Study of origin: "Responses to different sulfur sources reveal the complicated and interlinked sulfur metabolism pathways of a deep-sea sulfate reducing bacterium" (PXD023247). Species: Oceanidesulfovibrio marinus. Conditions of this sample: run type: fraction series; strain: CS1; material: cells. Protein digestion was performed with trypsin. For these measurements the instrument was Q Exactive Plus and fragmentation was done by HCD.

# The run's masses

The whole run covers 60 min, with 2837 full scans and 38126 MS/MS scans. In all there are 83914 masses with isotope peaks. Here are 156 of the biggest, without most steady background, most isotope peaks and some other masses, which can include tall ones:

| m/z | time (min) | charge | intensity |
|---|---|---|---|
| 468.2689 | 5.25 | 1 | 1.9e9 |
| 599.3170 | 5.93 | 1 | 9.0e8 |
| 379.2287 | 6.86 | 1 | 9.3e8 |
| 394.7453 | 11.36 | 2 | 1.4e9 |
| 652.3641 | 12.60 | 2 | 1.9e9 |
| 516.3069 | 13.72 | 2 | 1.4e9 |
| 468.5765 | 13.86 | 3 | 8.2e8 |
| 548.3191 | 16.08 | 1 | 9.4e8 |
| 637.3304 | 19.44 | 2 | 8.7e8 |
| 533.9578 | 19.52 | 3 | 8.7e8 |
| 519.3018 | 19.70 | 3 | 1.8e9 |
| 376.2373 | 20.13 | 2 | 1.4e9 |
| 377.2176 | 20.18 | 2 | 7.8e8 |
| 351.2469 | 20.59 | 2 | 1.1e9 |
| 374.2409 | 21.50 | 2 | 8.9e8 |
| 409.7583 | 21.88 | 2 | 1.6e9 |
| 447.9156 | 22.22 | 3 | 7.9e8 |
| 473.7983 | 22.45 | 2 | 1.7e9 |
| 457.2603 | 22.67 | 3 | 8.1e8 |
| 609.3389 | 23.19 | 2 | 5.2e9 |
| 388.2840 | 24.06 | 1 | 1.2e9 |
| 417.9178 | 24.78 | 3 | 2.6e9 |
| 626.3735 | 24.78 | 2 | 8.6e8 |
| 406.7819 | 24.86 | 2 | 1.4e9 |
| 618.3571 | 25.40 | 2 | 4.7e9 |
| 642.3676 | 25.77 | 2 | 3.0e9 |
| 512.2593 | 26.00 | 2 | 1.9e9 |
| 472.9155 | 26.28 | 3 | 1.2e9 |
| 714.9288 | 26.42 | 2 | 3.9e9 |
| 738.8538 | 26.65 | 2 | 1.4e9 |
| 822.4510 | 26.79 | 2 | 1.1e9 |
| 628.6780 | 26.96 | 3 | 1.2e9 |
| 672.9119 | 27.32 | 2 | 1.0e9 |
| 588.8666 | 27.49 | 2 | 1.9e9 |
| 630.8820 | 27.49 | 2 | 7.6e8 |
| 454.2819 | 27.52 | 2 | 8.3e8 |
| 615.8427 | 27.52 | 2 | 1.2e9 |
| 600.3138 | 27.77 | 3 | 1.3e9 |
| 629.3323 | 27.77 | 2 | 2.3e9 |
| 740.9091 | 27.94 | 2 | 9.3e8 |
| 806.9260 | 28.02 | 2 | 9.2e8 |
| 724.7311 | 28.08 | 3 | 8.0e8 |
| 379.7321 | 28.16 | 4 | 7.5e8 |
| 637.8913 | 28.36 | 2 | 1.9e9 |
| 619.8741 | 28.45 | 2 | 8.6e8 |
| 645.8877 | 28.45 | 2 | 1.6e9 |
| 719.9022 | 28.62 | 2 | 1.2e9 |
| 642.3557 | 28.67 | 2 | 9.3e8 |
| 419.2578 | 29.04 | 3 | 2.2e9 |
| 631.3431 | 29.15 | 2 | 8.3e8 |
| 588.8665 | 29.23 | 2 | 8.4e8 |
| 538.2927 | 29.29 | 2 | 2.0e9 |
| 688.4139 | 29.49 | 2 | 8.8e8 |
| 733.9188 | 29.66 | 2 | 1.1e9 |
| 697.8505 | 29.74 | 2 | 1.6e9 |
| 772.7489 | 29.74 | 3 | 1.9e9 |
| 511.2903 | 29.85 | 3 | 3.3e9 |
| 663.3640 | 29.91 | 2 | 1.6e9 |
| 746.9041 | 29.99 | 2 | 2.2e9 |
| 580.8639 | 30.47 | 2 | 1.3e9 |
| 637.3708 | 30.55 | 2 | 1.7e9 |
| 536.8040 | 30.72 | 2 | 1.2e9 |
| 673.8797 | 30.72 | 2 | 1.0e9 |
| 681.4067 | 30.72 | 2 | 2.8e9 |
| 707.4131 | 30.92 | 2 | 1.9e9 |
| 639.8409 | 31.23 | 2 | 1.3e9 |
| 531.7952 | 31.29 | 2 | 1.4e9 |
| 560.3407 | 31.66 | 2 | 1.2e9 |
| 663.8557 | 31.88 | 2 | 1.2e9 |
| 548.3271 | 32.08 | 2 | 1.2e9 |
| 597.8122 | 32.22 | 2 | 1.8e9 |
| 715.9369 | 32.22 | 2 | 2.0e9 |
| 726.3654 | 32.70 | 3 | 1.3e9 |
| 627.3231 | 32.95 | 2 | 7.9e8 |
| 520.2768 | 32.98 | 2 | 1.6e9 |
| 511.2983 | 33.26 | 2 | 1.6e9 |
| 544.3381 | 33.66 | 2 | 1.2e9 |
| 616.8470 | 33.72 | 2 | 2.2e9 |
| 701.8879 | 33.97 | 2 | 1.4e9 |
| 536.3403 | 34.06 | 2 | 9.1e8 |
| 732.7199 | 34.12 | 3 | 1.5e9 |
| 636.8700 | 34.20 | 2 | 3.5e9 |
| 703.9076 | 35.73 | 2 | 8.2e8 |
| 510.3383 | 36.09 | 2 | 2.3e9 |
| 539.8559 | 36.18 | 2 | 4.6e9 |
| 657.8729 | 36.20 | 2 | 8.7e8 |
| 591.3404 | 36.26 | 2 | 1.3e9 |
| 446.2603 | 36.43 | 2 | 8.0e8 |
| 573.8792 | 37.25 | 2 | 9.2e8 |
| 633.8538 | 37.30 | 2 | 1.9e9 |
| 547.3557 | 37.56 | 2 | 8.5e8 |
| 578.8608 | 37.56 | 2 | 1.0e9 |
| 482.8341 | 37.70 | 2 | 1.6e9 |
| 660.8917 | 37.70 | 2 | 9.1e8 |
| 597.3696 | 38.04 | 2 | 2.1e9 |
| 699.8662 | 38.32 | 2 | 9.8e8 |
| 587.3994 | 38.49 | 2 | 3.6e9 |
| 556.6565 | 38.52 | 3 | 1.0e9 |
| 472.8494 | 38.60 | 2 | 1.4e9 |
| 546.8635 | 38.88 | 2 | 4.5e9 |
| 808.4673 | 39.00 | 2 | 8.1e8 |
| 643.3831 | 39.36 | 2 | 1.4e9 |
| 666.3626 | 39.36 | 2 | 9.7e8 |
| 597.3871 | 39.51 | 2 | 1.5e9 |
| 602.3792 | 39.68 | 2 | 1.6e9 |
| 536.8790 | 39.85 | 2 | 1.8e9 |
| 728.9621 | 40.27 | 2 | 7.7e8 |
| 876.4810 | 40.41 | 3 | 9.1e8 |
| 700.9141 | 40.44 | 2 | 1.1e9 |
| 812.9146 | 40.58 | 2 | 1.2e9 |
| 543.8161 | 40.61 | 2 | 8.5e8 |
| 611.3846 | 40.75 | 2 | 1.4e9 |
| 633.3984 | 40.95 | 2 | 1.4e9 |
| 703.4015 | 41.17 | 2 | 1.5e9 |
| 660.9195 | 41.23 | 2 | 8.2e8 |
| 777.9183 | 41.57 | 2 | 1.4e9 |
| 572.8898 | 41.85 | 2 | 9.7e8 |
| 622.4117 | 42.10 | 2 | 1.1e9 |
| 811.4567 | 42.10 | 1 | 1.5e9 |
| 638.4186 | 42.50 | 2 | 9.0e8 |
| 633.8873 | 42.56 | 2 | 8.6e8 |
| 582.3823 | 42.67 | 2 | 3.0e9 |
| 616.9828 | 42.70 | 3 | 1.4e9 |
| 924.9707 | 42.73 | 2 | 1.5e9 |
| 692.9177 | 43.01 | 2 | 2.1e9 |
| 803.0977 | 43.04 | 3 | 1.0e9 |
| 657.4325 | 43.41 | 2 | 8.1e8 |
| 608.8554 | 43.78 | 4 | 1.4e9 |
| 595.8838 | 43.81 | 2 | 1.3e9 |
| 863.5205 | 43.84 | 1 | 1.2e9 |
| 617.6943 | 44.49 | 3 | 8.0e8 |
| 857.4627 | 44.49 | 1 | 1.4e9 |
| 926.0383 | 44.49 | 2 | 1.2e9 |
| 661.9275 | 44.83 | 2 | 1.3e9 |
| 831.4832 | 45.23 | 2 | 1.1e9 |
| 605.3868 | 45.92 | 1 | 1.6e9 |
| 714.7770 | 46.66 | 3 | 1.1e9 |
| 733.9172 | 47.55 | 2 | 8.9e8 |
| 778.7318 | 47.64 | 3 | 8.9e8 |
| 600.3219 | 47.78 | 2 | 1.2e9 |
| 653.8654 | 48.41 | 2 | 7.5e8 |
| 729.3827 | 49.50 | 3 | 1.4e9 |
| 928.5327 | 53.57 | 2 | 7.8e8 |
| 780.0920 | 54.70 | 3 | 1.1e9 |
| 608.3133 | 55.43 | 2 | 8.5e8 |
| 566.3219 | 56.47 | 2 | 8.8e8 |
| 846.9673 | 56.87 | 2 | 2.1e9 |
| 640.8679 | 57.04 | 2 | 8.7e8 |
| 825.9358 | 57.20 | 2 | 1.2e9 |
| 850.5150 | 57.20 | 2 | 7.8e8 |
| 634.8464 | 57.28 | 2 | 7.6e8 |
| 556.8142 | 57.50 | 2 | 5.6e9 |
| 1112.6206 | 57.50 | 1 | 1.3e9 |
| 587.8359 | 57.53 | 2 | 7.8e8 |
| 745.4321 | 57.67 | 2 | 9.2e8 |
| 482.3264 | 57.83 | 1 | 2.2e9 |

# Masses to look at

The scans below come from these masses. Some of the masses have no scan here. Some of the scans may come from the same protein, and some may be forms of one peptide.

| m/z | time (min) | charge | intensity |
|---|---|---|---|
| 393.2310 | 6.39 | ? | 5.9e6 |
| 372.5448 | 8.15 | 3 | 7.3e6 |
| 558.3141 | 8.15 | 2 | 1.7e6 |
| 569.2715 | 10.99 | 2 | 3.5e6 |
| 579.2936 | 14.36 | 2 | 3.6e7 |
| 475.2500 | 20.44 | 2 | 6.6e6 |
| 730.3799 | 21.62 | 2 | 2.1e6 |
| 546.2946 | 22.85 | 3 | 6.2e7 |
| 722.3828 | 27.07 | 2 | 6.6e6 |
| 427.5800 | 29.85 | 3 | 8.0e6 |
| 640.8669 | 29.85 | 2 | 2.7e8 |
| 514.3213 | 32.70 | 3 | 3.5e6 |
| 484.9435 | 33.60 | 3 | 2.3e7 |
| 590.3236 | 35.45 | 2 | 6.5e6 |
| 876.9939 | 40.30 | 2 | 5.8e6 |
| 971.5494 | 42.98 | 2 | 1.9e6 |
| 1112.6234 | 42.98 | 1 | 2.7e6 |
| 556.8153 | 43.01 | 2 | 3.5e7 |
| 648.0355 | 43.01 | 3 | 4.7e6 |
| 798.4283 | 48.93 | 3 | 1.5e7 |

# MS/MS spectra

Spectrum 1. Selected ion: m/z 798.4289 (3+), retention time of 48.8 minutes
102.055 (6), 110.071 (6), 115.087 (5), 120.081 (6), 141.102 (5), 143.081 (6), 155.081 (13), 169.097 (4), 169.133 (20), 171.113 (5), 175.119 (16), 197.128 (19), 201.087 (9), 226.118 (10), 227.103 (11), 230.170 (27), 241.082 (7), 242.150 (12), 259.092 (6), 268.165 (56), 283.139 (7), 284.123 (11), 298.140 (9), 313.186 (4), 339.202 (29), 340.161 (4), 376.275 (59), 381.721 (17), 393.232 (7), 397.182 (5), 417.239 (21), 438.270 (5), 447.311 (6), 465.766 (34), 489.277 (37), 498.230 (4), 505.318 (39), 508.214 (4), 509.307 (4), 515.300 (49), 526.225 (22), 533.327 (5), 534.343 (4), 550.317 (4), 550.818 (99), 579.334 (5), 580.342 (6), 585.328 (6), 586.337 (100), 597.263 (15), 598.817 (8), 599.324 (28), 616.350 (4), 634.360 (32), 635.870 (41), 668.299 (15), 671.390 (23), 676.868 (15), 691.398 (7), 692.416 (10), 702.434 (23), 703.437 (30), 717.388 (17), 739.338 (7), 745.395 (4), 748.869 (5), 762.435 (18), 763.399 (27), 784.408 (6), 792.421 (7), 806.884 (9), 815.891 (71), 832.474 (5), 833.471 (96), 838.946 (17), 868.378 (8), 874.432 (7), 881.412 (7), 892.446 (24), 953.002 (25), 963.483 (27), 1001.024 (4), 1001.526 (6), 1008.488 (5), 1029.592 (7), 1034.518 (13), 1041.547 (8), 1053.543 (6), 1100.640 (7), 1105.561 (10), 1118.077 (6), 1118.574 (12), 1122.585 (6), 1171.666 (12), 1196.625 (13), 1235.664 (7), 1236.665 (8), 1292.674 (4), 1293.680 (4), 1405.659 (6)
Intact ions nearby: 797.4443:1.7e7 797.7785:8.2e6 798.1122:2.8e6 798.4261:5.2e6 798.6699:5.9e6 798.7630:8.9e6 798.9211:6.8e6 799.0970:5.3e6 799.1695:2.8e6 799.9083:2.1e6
Putative IDs: {"[+229.1629]-YSVLFSDRPPLGDLDSNLR": "fairly high"}
Annotated peaks: 489.277: y4, 599.324: b8 2+, 230.170: intact tag, 953.002: b15 2+, 838.946: b13 2+, 717.388: y6, 175.119: y1, 676.868: y12 2+, 1196.625: y11, 692.416: b4, 1041.547: b7, 598.817: y11 2+, 393.232: b1, 792.421: parent-H2O 3+, 1001.526: y18 2+ M+1, 120.081: imm F, 1053.543: b17 2+, 579.334: b3, 1001.024: y18 2+

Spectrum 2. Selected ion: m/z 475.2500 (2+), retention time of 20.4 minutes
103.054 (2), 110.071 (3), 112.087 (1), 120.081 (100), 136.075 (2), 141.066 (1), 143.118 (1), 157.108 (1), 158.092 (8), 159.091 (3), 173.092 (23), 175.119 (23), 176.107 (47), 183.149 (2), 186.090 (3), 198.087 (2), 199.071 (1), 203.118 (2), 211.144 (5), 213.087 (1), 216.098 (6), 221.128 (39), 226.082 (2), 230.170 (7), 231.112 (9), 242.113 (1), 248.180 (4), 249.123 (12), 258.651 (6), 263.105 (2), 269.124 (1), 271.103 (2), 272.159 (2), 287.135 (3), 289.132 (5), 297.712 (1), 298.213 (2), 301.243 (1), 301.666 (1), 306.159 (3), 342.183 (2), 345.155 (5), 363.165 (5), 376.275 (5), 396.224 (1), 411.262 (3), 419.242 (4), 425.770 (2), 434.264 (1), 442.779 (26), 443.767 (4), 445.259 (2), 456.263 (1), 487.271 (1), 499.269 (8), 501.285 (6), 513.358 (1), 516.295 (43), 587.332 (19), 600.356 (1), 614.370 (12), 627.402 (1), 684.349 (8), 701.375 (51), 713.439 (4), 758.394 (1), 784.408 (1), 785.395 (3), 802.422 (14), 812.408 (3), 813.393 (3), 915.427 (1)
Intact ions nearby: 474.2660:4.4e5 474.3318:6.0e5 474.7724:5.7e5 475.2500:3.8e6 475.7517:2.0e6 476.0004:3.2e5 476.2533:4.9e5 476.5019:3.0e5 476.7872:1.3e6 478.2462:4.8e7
Putative IDs: {"FTNAPLMR": "high"}
Annotated peaks: 120.081: imm F, 701.375: y6, 516.295: y4, 221.128: a2, 175.119: y1, 587.332: y5, 802.422: y7, 249.123: b2, 231.112: b2-H2O, 158.092: y1-NH3, 684.349: y6-NH3, 499.269: y4-NH3, 216.098: internal-TN, 258.651: y4 2+, 211.144: internal-PL, 363.165: b3, 289.132: y2-NH3, 345.155: b3-H2O, 419.242: y3, 785.395: y7-NH3, 306.159: y2, 287.135: internal-TNA, 342.183: internal-PLM, 183.149: internal-PL-CO, 198.087: internal-TN-H2O, 112.087: imm R-NH3, 157.108: y1-H2O, 784.408: y7-H2O, 396.224: internal-NAPL, 269.124: internal-TNA-H2O

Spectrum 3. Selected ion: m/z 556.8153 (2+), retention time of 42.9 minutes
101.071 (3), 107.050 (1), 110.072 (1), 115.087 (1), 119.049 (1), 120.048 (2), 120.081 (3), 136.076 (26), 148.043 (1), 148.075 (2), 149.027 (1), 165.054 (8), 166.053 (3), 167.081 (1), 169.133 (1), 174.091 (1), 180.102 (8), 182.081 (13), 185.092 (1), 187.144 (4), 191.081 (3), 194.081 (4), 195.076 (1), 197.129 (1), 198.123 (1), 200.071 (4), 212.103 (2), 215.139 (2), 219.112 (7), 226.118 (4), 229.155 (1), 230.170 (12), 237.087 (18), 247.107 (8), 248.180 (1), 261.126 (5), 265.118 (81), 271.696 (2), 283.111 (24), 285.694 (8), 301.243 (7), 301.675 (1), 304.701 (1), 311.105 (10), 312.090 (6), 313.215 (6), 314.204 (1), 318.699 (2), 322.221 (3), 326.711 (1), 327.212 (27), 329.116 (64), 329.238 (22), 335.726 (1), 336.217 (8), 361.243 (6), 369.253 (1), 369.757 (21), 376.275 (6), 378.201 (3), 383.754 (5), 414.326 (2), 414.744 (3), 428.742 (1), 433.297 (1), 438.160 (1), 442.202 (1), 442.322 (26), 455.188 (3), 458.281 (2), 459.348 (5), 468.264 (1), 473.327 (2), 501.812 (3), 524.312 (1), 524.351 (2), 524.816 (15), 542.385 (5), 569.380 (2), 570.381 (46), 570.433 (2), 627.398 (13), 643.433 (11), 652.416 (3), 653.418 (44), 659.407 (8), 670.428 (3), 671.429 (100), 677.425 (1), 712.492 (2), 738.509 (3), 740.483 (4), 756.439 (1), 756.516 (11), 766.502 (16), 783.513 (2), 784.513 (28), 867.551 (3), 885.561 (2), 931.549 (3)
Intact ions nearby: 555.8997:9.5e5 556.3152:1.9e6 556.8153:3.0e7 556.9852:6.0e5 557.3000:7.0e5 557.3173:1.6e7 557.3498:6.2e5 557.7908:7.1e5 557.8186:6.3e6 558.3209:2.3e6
Putative IDs: {"[+229.1629]-VLQTIM[+15.9949]Y": "high"}
Annotated peaks: 671.429: b4, 265.118: y2-CH4SO, 329.116: y2, 570.381: b3, 653.418: b4-H2O, 784.513: b5, 136.076: imm Y, 442.322: b2, 329.238: b1, 766.502: b5-H2O, 524.816: parent-CH4SO 2+, 182.081: y1, 230.170: intact tag, 756.516: a5, 643.433: a4, 311.105: y2-H2O, 301.243: a1, 542.385: a3, 261.126: internal-IM[+15.9949], 187.144: internal-TI-CO, 101.071: imm Q, 378.201: y3-CH4SO, 931.549: b6, 867.551: b6-CH4SO, 215.139: internal-TI, 414.326: a2, 442.202: y3, 197.129: internal-TI-H2O

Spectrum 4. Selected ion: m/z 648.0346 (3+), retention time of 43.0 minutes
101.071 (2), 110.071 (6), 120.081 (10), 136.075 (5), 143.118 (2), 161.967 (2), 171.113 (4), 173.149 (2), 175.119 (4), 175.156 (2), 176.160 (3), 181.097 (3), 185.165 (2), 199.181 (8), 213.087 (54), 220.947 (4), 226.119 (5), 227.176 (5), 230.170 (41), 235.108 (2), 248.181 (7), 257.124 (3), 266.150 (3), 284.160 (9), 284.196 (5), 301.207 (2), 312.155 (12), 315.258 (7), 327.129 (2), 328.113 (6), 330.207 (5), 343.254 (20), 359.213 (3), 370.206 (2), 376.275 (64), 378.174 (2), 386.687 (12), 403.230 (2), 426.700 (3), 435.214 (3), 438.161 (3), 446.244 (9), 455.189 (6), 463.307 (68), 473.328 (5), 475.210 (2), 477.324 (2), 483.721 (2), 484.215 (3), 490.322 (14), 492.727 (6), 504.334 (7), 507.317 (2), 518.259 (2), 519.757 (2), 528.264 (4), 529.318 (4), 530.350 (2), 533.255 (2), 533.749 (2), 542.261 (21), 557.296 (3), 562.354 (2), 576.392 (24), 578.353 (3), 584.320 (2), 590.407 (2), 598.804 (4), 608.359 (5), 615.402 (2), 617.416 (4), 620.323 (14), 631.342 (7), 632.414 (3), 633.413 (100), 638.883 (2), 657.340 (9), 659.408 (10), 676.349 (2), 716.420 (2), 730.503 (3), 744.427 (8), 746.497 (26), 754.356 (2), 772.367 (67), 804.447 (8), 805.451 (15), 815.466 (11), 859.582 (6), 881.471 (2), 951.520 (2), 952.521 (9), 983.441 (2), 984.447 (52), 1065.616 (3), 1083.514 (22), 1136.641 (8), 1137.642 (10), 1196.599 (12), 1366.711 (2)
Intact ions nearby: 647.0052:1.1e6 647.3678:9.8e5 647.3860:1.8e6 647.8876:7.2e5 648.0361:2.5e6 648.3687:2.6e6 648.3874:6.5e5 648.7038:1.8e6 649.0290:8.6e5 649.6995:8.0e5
Putative IDs: {"[+229.1629]-ESPNDPDVLIGISK[+229.1629]": "high"}
Annotated peaks: 633.413: y4, 463.307: y2, 772.367: b5, 376.275: y1, 213.087: internal-DP, 984.447: b7, 230.170: intact tag, 746.497: y5, 576.392: y3, 1083.514: b8, 312.155: internal-PDV, 1196.599: b9, 657.340: b4, 446.244: b2, 199.181: internal-LI-CO, 328.113: internal-DPD, 859.582: y6, 284.196: internal-LIG, 227.176: internal-LI, 171.113: internal-IG, 359.213: b1, 327.129: internal-PND, 615.402: y4-H2O, 143.118: internal-IG-CO, 754.356: b5-H2O, 1366.711: b11

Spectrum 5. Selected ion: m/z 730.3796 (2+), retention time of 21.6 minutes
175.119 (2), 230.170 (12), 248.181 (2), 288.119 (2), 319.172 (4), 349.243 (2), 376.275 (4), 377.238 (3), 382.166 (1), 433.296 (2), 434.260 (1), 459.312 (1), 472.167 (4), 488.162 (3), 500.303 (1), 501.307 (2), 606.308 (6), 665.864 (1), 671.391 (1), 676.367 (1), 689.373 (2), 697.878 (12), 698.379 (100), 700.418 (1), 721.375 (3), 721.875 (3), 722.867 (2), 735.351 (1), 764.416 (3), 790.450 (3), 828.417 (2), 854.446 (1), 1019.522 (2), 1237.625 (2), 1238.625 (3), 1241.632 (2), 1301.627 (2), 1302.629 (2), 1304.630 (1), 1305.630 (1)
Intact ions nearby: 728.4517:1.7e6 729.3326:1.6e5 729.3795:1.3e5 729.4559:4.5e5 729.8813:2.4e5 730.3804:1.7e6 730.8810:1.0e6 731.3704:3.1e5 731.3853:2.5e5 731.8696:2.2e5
Putative IDs: {"[+229.1629]-FGGDETTM[+15.9949]K[+229.1629]": "fairly high"}
Annotated peaks: 698.379: parent-CH4SO 2+, 230.170: intact tag, 606.308: b4, 376.275: y1, 377.238: b1, 790.450: y5-CH4SO, 721.875: parent-H2O 2+ M+1, 721.375: parent-H2O 2+, 349.243: a1, 1019.522: y8-CH4SO, 854.446: y5, 434.260: b2, 459.312: y2-CH4SO, 735.351: b5

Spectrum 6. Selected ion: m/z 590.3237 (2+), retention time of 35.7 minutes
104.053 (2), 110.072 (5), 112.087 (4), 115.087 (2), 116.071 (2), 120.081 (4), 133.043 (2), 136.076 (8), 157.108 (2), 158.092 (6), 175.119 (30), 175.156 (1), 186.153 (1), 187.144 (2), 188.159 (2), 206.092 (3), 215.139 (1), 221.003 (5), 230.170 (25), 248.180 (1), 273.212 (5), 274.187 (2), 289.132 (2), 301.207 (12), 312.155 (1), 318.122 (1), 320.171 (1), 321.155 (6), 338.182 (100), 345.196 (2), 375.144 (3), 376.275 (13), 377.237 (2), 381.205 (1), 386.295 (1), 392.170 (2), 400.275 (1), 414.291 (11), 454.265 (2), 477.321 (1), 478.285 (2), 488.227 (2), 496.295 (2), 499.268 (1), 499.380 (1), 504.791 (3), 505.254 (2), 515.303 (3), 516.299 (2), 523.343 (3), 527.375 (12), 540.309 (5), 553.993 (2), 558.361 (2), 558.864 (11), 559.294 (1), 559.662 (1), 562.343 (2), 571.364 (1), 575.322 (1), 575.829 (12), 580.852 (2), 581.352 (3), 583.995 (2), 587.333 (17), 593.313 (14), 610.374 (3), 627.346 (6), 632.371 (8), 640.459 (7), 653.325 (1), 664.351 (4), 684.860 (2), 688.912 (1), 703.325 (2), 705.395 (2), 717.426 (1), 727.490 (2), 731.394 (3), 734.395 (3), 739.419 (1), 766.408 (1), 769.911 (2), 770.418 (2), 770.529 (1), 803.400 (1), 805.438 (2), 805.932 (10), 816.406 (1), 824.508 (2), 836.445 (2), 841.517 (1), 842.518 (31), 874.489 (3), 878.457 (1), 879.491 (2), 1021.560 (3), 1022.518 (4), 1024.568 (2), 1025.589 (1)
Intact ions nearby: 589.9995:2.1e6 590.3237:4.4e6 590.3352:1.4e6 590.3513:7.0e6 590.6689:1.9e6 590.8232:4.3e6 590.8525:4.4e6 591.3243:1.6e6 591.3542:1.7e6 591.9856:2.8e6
Compared with scan 2, the neutral mass is about 230.15 Da heavier. Recurring here: that scan's y1, y4 and y5. Shifted by that mass: that scan's b3 to 593.313.
Putative IDs: {"[+229.1629]-FTN[+0.9840]APLMR": "high"}
Annotated peaks: 175.119: y1, 230.170: intact tag, 587.333: y5, 593.313: b3, 158.092: y1-NH3, 664.351: b4, 120.081: imm F, 112.087: imm R-NH3, 874.489: b6, 516.299: y4, 104.053: imm M, 157.108: y1-H2O, 289.132: y2-NH3, 377.237: b1, 478.285: b2, 499.268: y4-NH3, 803.400: y7

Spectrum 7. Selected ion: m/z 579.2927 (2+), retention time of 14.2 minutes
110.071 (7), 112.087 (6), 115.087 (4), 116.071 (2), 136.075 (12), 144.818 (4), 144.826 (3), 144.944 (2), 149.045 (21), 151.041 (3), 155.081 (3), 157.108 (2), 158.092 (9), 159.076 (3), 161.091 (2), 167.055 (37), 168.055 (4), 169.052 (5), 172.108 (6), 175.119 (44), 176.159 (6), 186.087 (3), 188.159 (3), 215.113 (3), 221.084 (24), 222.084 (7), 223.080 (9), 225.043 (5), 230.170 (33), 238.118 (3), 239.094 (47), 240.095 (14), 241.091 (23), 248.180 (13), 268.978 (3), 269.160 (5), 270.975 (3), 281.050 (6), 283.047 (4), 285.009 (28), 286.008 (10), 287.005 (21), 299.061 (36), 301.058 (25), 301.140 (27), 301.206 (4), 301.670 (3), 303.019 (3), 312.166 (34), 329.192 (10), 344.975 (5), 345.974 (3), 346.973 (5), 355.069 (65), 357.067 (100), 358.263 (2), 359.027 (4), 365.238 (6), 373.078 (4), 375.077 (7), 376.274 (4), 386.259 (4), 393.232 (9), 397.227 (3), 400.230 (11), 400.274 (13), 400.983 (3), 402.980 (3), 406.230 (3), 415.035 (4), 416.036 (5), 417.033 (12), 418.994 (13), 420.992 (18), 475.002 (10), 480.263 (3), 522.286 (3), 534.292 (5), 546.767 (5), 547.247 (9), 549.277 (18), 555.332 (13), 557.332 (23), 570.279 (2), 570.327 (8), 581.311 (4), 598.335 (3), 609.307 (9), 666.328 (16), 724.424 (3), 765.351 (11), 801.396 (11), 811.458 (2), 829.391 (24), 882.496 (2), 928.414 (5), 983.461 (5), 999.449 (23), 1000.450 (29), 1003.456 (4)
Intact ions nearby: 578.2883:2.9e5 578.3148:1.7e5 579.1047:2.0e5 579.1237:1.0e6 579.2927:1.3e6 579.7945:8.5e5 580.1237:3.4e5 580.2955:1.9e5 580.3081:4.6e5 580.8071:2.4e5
Putative IDs: {"[+229.1629]-YSEGYPGR": "high"}
Annotated peaks: 175.119: y1, 312.166: y3-NH3, 230.170: intact tag, 829.391: b5, 549.277: y5, 666.328: b4, 136.075: imm Y, 801.396: a5, 765.351: y7, 329.192: y3, 609.307: b3, 158.092: y1-NH3, 393.232: b1, 365.238: a1, 112.087: imm R-NH3, 983.461: b7, 581.311: a3, 480.263: b2, 215.113: y2-NH3, 238.118: y4-NH3 2+, 157.108: y1-H2O

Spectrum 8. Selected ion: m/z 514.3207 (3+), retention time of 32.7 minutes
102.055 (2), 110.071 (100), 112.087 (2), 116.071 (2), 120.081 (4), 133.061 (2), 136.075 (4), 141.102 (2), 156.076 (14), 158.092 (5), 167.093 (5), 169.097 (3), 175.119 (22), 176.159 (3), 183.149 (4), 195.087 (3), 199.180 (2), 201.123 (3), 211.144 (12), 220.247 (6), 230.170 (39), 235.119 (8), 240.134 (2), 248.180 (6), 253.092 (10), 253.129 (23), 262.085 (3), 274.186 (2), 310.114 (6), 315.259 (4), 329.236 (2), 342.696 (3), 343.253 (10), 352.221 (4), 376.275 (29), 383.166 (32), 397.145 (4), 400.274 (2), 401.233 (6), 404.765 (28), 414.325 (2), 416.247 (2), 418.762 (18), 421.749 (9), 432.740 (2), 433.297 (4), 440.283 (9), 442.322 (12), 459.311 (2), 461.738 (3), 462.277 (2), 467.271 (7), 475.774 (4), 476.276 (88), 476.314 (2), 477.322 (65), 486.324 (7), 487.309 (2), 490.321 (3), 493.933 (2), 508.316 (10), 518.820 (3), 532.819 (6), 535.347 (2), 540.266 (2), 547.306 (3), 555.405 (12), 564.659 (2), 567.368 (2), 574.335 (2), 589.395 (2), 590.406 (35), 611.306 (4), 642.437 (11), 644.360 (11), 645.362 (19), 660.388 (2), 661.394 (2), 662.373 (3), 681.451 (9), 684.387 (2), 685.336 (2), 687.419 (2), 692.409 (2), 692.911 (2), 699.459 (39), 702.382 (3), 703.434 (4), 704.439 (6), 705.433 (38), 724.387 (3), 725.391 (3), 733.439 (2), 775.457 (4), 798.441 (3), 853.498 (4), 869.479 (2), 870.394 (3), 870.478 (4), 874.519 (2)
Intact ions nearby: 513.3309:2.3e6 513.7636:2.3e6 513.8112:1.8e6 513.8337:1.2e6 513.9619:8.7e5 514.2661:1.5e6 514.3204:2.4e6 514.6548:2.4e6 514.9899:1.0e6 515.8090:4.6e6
Putative IDs: {"[+229.1629]-LVLSGHDITK[+229.1629]": "high"}
Annotated peaks: 110.071: imm H, 476.276: b7 2+, 477.322: y2, 230.170: intact tag, 699.459: b5, 705.433: y4, 590.406: y3, 376.275: y1, 418.762: b6 2+, 442.322: b2, 555.405: b3, 642.437: b4, 343.253: b1, 508.316: parent-H2O 3+, 253.092: internal-HD, 681.451: b5-H2O, 421.749: y5 2+, 467.271: b7-H2O 2+, 310.114: internal-GHD, 532.819: b8 2+, 167.093: internal-GH-CO, 397.145: internal-SGHD, 315.259: a1, 201.123: internal-LS, 195.087: internal-GH, 574.335: b9-H2O 2+, 687.419: y4-H2O, 459.311: y2-H2O, 414.325: a2

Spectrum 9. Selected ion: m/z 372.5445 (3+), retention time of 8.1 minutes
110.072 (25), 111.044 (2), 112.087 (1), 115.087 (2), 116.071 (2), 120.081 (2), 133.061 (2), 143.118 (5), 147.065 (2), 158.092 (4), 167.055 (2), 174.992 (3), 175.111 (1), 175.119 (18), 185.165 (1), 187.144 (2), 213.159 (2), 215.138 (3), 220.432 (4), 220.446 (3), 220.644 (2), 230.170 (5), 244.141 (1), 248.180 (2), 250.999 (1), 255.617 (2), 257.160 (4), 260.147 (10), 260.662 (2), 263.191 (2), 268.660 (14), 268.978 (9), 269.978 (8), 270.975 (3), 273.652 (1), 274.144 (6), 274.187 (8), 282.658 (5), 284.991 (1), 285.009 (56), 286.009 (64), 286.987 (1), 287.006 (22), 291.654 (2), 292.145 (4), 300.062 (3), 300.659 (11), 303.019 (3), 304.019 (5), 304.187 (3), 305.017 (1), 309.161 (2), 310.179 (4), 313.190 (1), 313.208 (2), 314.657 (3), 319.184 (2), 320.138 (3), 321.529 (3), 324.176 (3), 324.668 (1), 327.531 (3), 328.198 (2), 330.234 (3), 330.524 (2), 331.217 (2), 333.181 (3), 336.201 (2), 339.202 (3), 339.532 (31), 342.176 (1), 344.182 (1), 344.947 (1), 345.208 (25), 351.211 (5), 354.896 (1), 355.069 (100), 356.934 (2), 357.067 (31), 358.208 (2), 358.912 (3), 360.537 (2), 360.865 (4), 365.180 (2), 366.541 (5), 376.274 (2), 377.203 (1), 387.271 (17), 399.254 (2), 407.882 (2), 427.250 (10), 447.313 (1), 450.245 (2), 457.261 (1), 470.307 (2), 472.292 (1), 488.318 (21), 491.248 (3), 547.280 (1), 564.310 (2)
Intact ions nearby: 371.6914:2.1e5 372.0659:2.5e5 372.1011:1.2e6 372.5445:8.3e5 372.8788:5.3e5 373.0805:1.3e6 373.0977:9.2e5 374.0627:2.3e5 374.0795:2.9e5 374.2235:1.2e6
Putative IDs: {"[+229.1629]-M[+15.9949]NHTLVR": "high"}
Annotated peaks: 110.072: imm H, 488.318: y4, 175.119: y1, 387.271: y3, 427.250: b2-CH4SO, 274.187: y2, 230.170: intact tag, 351.211: parent-CH4SO 3+, 366.541: parent-H2O 3+, 257.160: y2-NH3, 158.092: y1-NH3, 304.187: y5-H2O 2+, 314.657: b3 2+, 491.248: b2, 365.180: b4 2+, 470.307: y4-H2O, 564.310: b3-CH4SO, 112.087: imm R-NH3, 313.190: y5 2+, 377.203: b1

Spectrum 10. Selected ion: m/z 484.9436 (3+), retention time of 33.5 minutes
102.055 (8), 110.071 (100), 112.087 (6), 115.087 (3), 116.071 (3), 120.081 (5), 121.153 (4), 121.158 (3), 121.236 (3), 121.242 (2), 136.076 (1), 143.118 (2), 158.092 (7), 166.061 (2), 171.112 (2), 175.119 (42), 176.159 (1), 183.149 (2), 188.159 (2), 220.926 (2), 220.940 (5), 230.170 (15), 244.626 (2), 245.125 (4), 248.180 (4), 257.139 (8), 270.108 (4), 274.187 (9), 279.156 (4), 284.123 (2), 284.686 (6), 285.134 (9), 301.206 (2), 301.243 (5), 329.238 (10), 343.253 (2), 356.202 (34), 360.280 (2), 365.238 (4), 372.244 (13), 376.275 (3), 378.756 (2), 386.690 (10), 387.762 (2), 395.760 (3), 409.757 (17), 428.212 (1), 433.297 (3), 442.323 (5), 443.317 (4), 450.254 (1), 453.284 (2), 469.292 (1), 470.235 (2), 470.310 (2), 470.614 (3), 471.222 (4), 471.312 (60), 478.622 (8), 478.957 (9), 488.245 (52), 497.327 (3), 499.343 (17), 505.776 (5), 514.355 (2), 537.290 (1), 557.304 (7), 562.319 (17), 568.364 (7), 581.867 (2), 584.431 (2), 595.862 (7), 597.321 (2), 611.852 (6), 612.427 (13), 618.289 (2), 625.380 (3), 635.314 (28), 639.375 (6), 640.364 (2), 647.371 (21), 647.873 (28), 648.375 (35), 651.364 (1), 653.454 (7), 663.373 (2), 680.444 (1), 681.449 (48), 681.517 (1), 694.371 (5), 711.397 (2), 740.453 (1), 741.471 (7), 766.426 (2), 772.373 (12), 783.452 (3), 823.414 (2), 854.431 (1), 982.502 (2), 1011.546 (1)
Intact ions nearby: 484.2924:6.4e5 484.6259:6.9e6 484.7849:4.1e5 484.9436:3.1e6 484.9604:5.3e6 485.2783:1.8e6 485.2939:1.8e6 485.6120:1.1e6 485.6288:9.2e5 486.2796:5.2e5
Putative IDs: {"[+229.1629]-AAVPIHFPTDR": "high"}
Annotated peaks: 110.071: imm H, 471.312: b3, 488.245: y4, 681.449: b5, 175.119: y1, 635.314: y5, 409.757: b6 2+, 230.170: intact tag, 372.244: b2, 772.373: y6, 386.690: y6 2+, 285.134: internal-HF, 257.139: internal-HF-CO, 653.454: a5, 158.092: y1-NH3, 568.364: b4, 112.087: imm R-NH3, 120.081: imm F, 443.317: a3, 471.222: y4-NH3, 301.206: b1, 143.118: internal-AV-CO, 618.289: y5-NH3, 982.502: y8, 244.626: y4 2+, 171.112: internal-AV, 470.235: y4-H2O

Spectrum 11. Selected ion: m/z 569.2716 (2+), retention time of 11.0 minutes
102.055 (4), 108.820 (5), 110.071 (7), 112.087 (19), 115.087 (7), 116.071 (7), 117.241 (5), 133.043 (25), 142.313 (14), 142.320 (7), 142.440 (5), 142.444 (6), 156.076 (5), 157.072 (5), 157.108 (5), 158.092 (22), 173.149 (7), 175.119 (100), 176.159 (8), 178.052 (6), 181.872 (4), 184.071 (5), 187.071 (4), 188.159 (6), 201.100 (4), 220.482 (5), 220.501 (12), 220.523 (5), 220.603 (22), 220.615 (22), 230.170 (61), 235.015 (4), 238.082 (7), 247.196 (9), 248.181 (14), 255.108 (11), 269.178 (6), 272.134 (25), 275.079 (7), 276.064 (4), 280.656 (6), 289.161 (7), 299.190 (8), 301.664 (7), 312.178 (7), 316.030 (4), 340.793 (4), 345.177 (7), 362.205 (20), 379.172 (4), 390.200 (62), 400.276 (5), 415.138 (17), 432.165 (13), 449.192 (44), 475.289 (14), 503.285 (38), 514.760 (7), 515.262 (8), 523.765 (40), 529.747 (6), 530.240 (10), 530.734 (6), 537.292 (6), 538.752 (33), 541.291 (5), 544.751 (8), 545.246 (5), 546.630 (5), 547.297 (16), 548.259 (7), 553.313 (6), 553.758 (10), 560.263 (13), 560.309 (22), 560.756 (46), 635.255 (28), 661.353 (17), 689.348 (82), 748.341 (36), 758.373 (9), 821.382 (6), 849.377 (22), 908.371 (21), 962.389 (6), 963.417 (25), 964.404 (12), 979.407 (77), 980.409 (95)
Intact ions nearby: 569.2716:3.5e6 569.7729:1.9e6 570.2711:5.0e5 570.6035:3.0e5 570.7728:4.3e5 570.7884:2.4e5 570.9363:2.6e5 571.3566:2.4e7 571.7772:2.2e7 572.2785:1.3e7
Putative IDs: {"[+229.1629]-C[+57.0215]LGEC[+57.0215]NR": "high"}
Annotated peaks: 175.119: y1, 689.348: b4, 390.200: b1, 230.170: intact tag, 560.756: parent-NH3 2+, 449.192: y3, 503.285: b2, 748.341: y6, 635.255: y5, 133.043: imm C(cam), 963.417: b6, 272.134: y2-NH3, 849.377: b5, 560.309: b3, 158.092: y1-NH3, 362.205: a1, 112.087: imm R-NH3, 661.353: a4, 475.289: a2, 560.263: parent-H2O 2+, 432.165: y3-NH3, 289.161: y2, 275.079: internal-C[+57.0215]N, 821.382: a5, 157.108: y1-H2O, 187.071: internal-GE, 102.055: imm E

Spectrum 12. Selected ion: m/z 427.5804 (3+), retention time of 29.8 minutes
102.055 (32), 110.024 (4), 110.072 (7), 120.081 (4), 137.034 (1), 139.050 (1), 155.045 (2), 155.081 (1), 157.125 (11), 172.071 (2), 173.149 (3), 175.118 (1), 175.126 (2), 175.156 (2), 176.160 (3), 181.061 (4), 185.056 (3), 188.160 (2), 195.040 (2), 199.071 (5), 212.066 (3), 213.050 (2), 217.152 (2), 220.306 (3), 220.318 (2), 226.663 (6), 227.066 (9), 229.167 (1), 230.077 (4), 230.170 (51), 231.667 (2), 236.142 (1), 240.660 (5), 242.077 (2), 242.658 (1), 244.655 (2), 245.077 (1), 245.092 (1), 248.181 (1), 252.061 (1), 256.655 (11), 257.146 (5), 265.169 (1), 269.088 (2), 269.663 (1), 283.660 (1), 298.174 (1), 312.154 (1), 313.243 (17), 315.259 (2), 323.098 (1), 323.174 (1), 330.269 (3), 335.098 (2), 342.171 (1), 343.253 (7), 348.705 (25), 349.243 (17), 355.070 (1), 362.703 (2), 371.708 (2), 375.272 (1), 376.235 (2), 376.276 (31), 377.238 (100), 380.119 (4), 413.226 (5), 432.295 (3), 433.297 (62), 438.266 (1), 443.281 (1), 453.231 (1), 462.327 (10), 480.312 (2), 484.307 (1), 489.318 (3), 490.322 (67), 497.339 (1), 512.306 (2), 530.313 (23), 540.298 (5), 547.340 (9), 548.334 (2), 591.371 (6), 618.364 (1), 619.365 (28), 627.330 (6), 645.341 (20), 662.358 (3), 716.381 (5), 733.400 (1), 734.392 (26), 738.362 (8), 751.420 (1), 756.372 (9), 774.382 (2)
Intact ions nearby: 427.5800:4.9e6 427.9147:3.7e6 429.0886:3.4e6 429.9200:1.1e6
Putative IDs: {"[+229.1629]-FLEDNGK[+229.1629]": "high"}
Annotated peaks: 377.238: b1, 490.322: b2, 433.297: y2, 230.170: intact tag, 102.055: imm E, 376.276: y1, 619.365: b3, 734.392: b4, 530.313: y3-NH3, 645.341: y4-NH3, 349.243: a1, 462.327: a2, 547.340: y3, 227.066: internal-ED-H2O, 591.371: a3, 716.381: b4-H2O, 230.077: internal-DN, 120.081: imm F, 217.152: y2 2+, 774.382: y5-NH3, 172.071: internal-NG, 245.077: internal-ED, 323.174: y4-NH3 2+

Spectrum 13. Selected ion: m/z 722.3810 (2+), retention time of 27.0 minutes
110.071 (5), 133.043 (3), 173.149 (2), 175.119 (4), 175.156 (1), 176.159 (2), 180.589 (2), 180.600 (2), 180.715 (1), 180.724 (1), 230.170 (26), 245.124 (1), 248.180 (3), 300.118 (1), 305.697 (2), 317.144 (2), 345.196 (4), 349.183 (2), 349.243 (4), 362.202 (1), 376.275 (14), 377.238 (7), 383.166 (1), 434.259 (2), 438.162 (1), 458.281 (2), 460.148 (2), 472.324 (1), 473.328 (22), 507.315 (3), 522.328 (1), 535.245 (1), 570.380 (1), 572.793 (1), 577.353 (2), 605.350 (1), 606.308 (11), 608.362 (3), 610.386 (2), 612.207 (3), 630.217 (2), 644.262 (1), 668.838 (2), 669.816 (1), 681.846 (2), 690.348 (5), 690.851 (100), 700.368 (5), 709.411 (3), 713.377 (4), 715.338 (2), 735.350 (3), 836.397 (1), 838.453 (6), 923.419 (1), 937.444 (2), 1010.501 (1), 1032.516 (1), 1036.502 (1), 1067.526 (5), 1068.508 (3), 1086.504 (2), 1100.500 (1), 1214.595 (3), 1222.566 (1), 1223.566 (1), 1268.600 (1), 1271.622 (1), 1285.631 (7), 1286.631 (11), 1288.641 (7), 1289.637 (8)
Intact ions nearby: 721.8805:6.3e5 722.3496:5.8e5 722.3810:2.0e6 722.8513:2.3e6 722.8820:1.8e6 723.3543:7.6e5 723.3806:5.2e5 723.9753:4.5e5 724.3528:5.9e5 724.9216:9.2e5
Relative to scan 5, this peptide measures about 16.00 Da lighter. The peaks in common include that scan's b1, b2, b4, b5 and y1. Shifted by that mass: that scan's y5 to 838.453.
Putative IDs: {"[+229.1629]-FGGDETTMK[+229.1629]": "high"}
Annotated peaks: 230.170: intact tag, 376.275: y1, 606.308: b4, 377.238: b1, 838.453: y5, 1067.526: y8, 713.377: parent-H2O 2+, 349.243: a1, 735.350: b5, 709.411: y4, 608.362: y3, 507.315: y2, 937.444: b7, 434.259: b2, 1010.501: y7, 836.397: b6

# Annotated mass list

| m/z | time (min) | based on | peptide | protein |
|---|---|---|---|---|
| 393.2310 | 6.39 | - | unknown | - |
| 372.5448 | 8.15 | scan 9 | [+229.1629]-M[+15.9949]NHTLVR | Tetratricopeptide repeat protein (A0A6P1ZIW5) |
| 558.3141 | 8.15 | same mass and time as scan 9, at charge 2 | [+229.1629]-M[+15.9949]NHTLVR | Tetratricopeptide repeat protein (A0A6P1ZIW5) |
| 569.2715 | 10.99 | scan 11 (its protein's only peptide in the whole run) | [+229.1629]-C[+57.0215]LGEC[+57.0215]NR | Adenosylcobinamide kinase (A0ABX6NJF1) (rests on one peptide) |
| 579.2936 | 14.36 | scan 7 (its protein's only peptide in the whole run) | [+229.1629]-YSEGYPGR | glyA (rests on one peptide) |
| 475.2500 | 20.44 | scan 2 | FTNAPLMR | Uncharacterized protein (A0A6P1ZGX4) |
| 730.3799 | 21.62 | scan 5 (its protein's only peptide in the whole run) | [+229.1629]-FGGDETTM[+15.9949]K[+229.1629] | Hpt domain-containing protein (A0A6P1ZEW7) (rests on one peptide) |
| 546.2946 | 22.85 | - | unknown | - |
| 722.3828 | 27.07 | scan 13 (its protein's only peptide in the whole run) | [+229.1629]-FGGDETTMK[+229.1629] | Hpt domain-containing protein (A0A6P1ZEW7) (rests on one peptide) |
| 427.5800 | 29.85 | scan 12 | [+229.1629]-FLEDNGK[+229.1629] | Uncharacterized protein (A0A6P1ZGX4) |
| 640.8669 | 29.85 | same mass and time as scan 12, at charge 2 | [+229.1629]-FLEDNGK[+229.1629] | Uncharacterized protein (A0A6P1ZGX4) |
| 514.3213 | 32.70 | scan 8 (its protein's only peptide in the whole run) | [+229.1629]-LVLSGHDITK[+229.1629] | ABC transporter ATP-binding protein (A0A6P1ZA87) (rests on one peptide) |
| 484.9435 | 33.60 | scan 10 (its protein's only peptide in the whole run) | [+229.1629]-AAVPIHFPTDR | DUF362 domain-containing protein (A0ABX6NE12) (rests on one peptide) |
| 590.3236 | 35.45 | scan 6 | [+229.1629]-FTN[+0.9840]APLMR | Uncharacterized protein (A0A6P1ZGX4) |
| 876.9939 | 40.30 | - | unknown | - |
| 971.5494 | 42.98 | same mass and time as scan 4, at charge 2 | [+229.1629]-ESPNDPDVLIGISK[+229.1629] | Tetratricopeptide repeat protein (A0A6P1ZIW5) |
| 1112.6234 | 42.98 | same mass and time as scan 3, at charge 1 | [+229.1629]-VLQTIM[+15.9949]Y | Uncharacterized protein (A0A6P1ZGX4) |
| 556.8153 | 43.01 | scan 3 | [+229.1629]-VLQTIM[+15.9949]Y | Uncharacterized protein (A0A6P1ZGX4) |
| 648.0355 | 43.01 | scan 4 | [+229.1629]-ESPNDPDVLIGISK[+229.1629] | Tetratricopeptide repeat protein (A0A6P1ZIW5) |
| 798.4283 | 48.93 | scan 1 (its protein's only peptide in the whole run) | [+229.1629]-YSVLFSDRPPLGDLDSNLR | AarF/ABC1/UbiB kinase family protein (A0A6P1ZI11) (rests on one peptide) |

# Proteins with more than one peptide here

- Scans 2, 3, 6 and 12: 3 peptides of Uncharacterized protein (DQK91_10590, A0A6P1ZGX4). These scans cover residues 74-81, 83-89 and 165-171 of its 183 residues.
- Scans 4 and 9: 2 peptides of Tetratricopeptide repeat protein (DQK91_13030, A0A6P1ZIW5). These scans cover residues 56-62 and 129-142 of its 276 residues.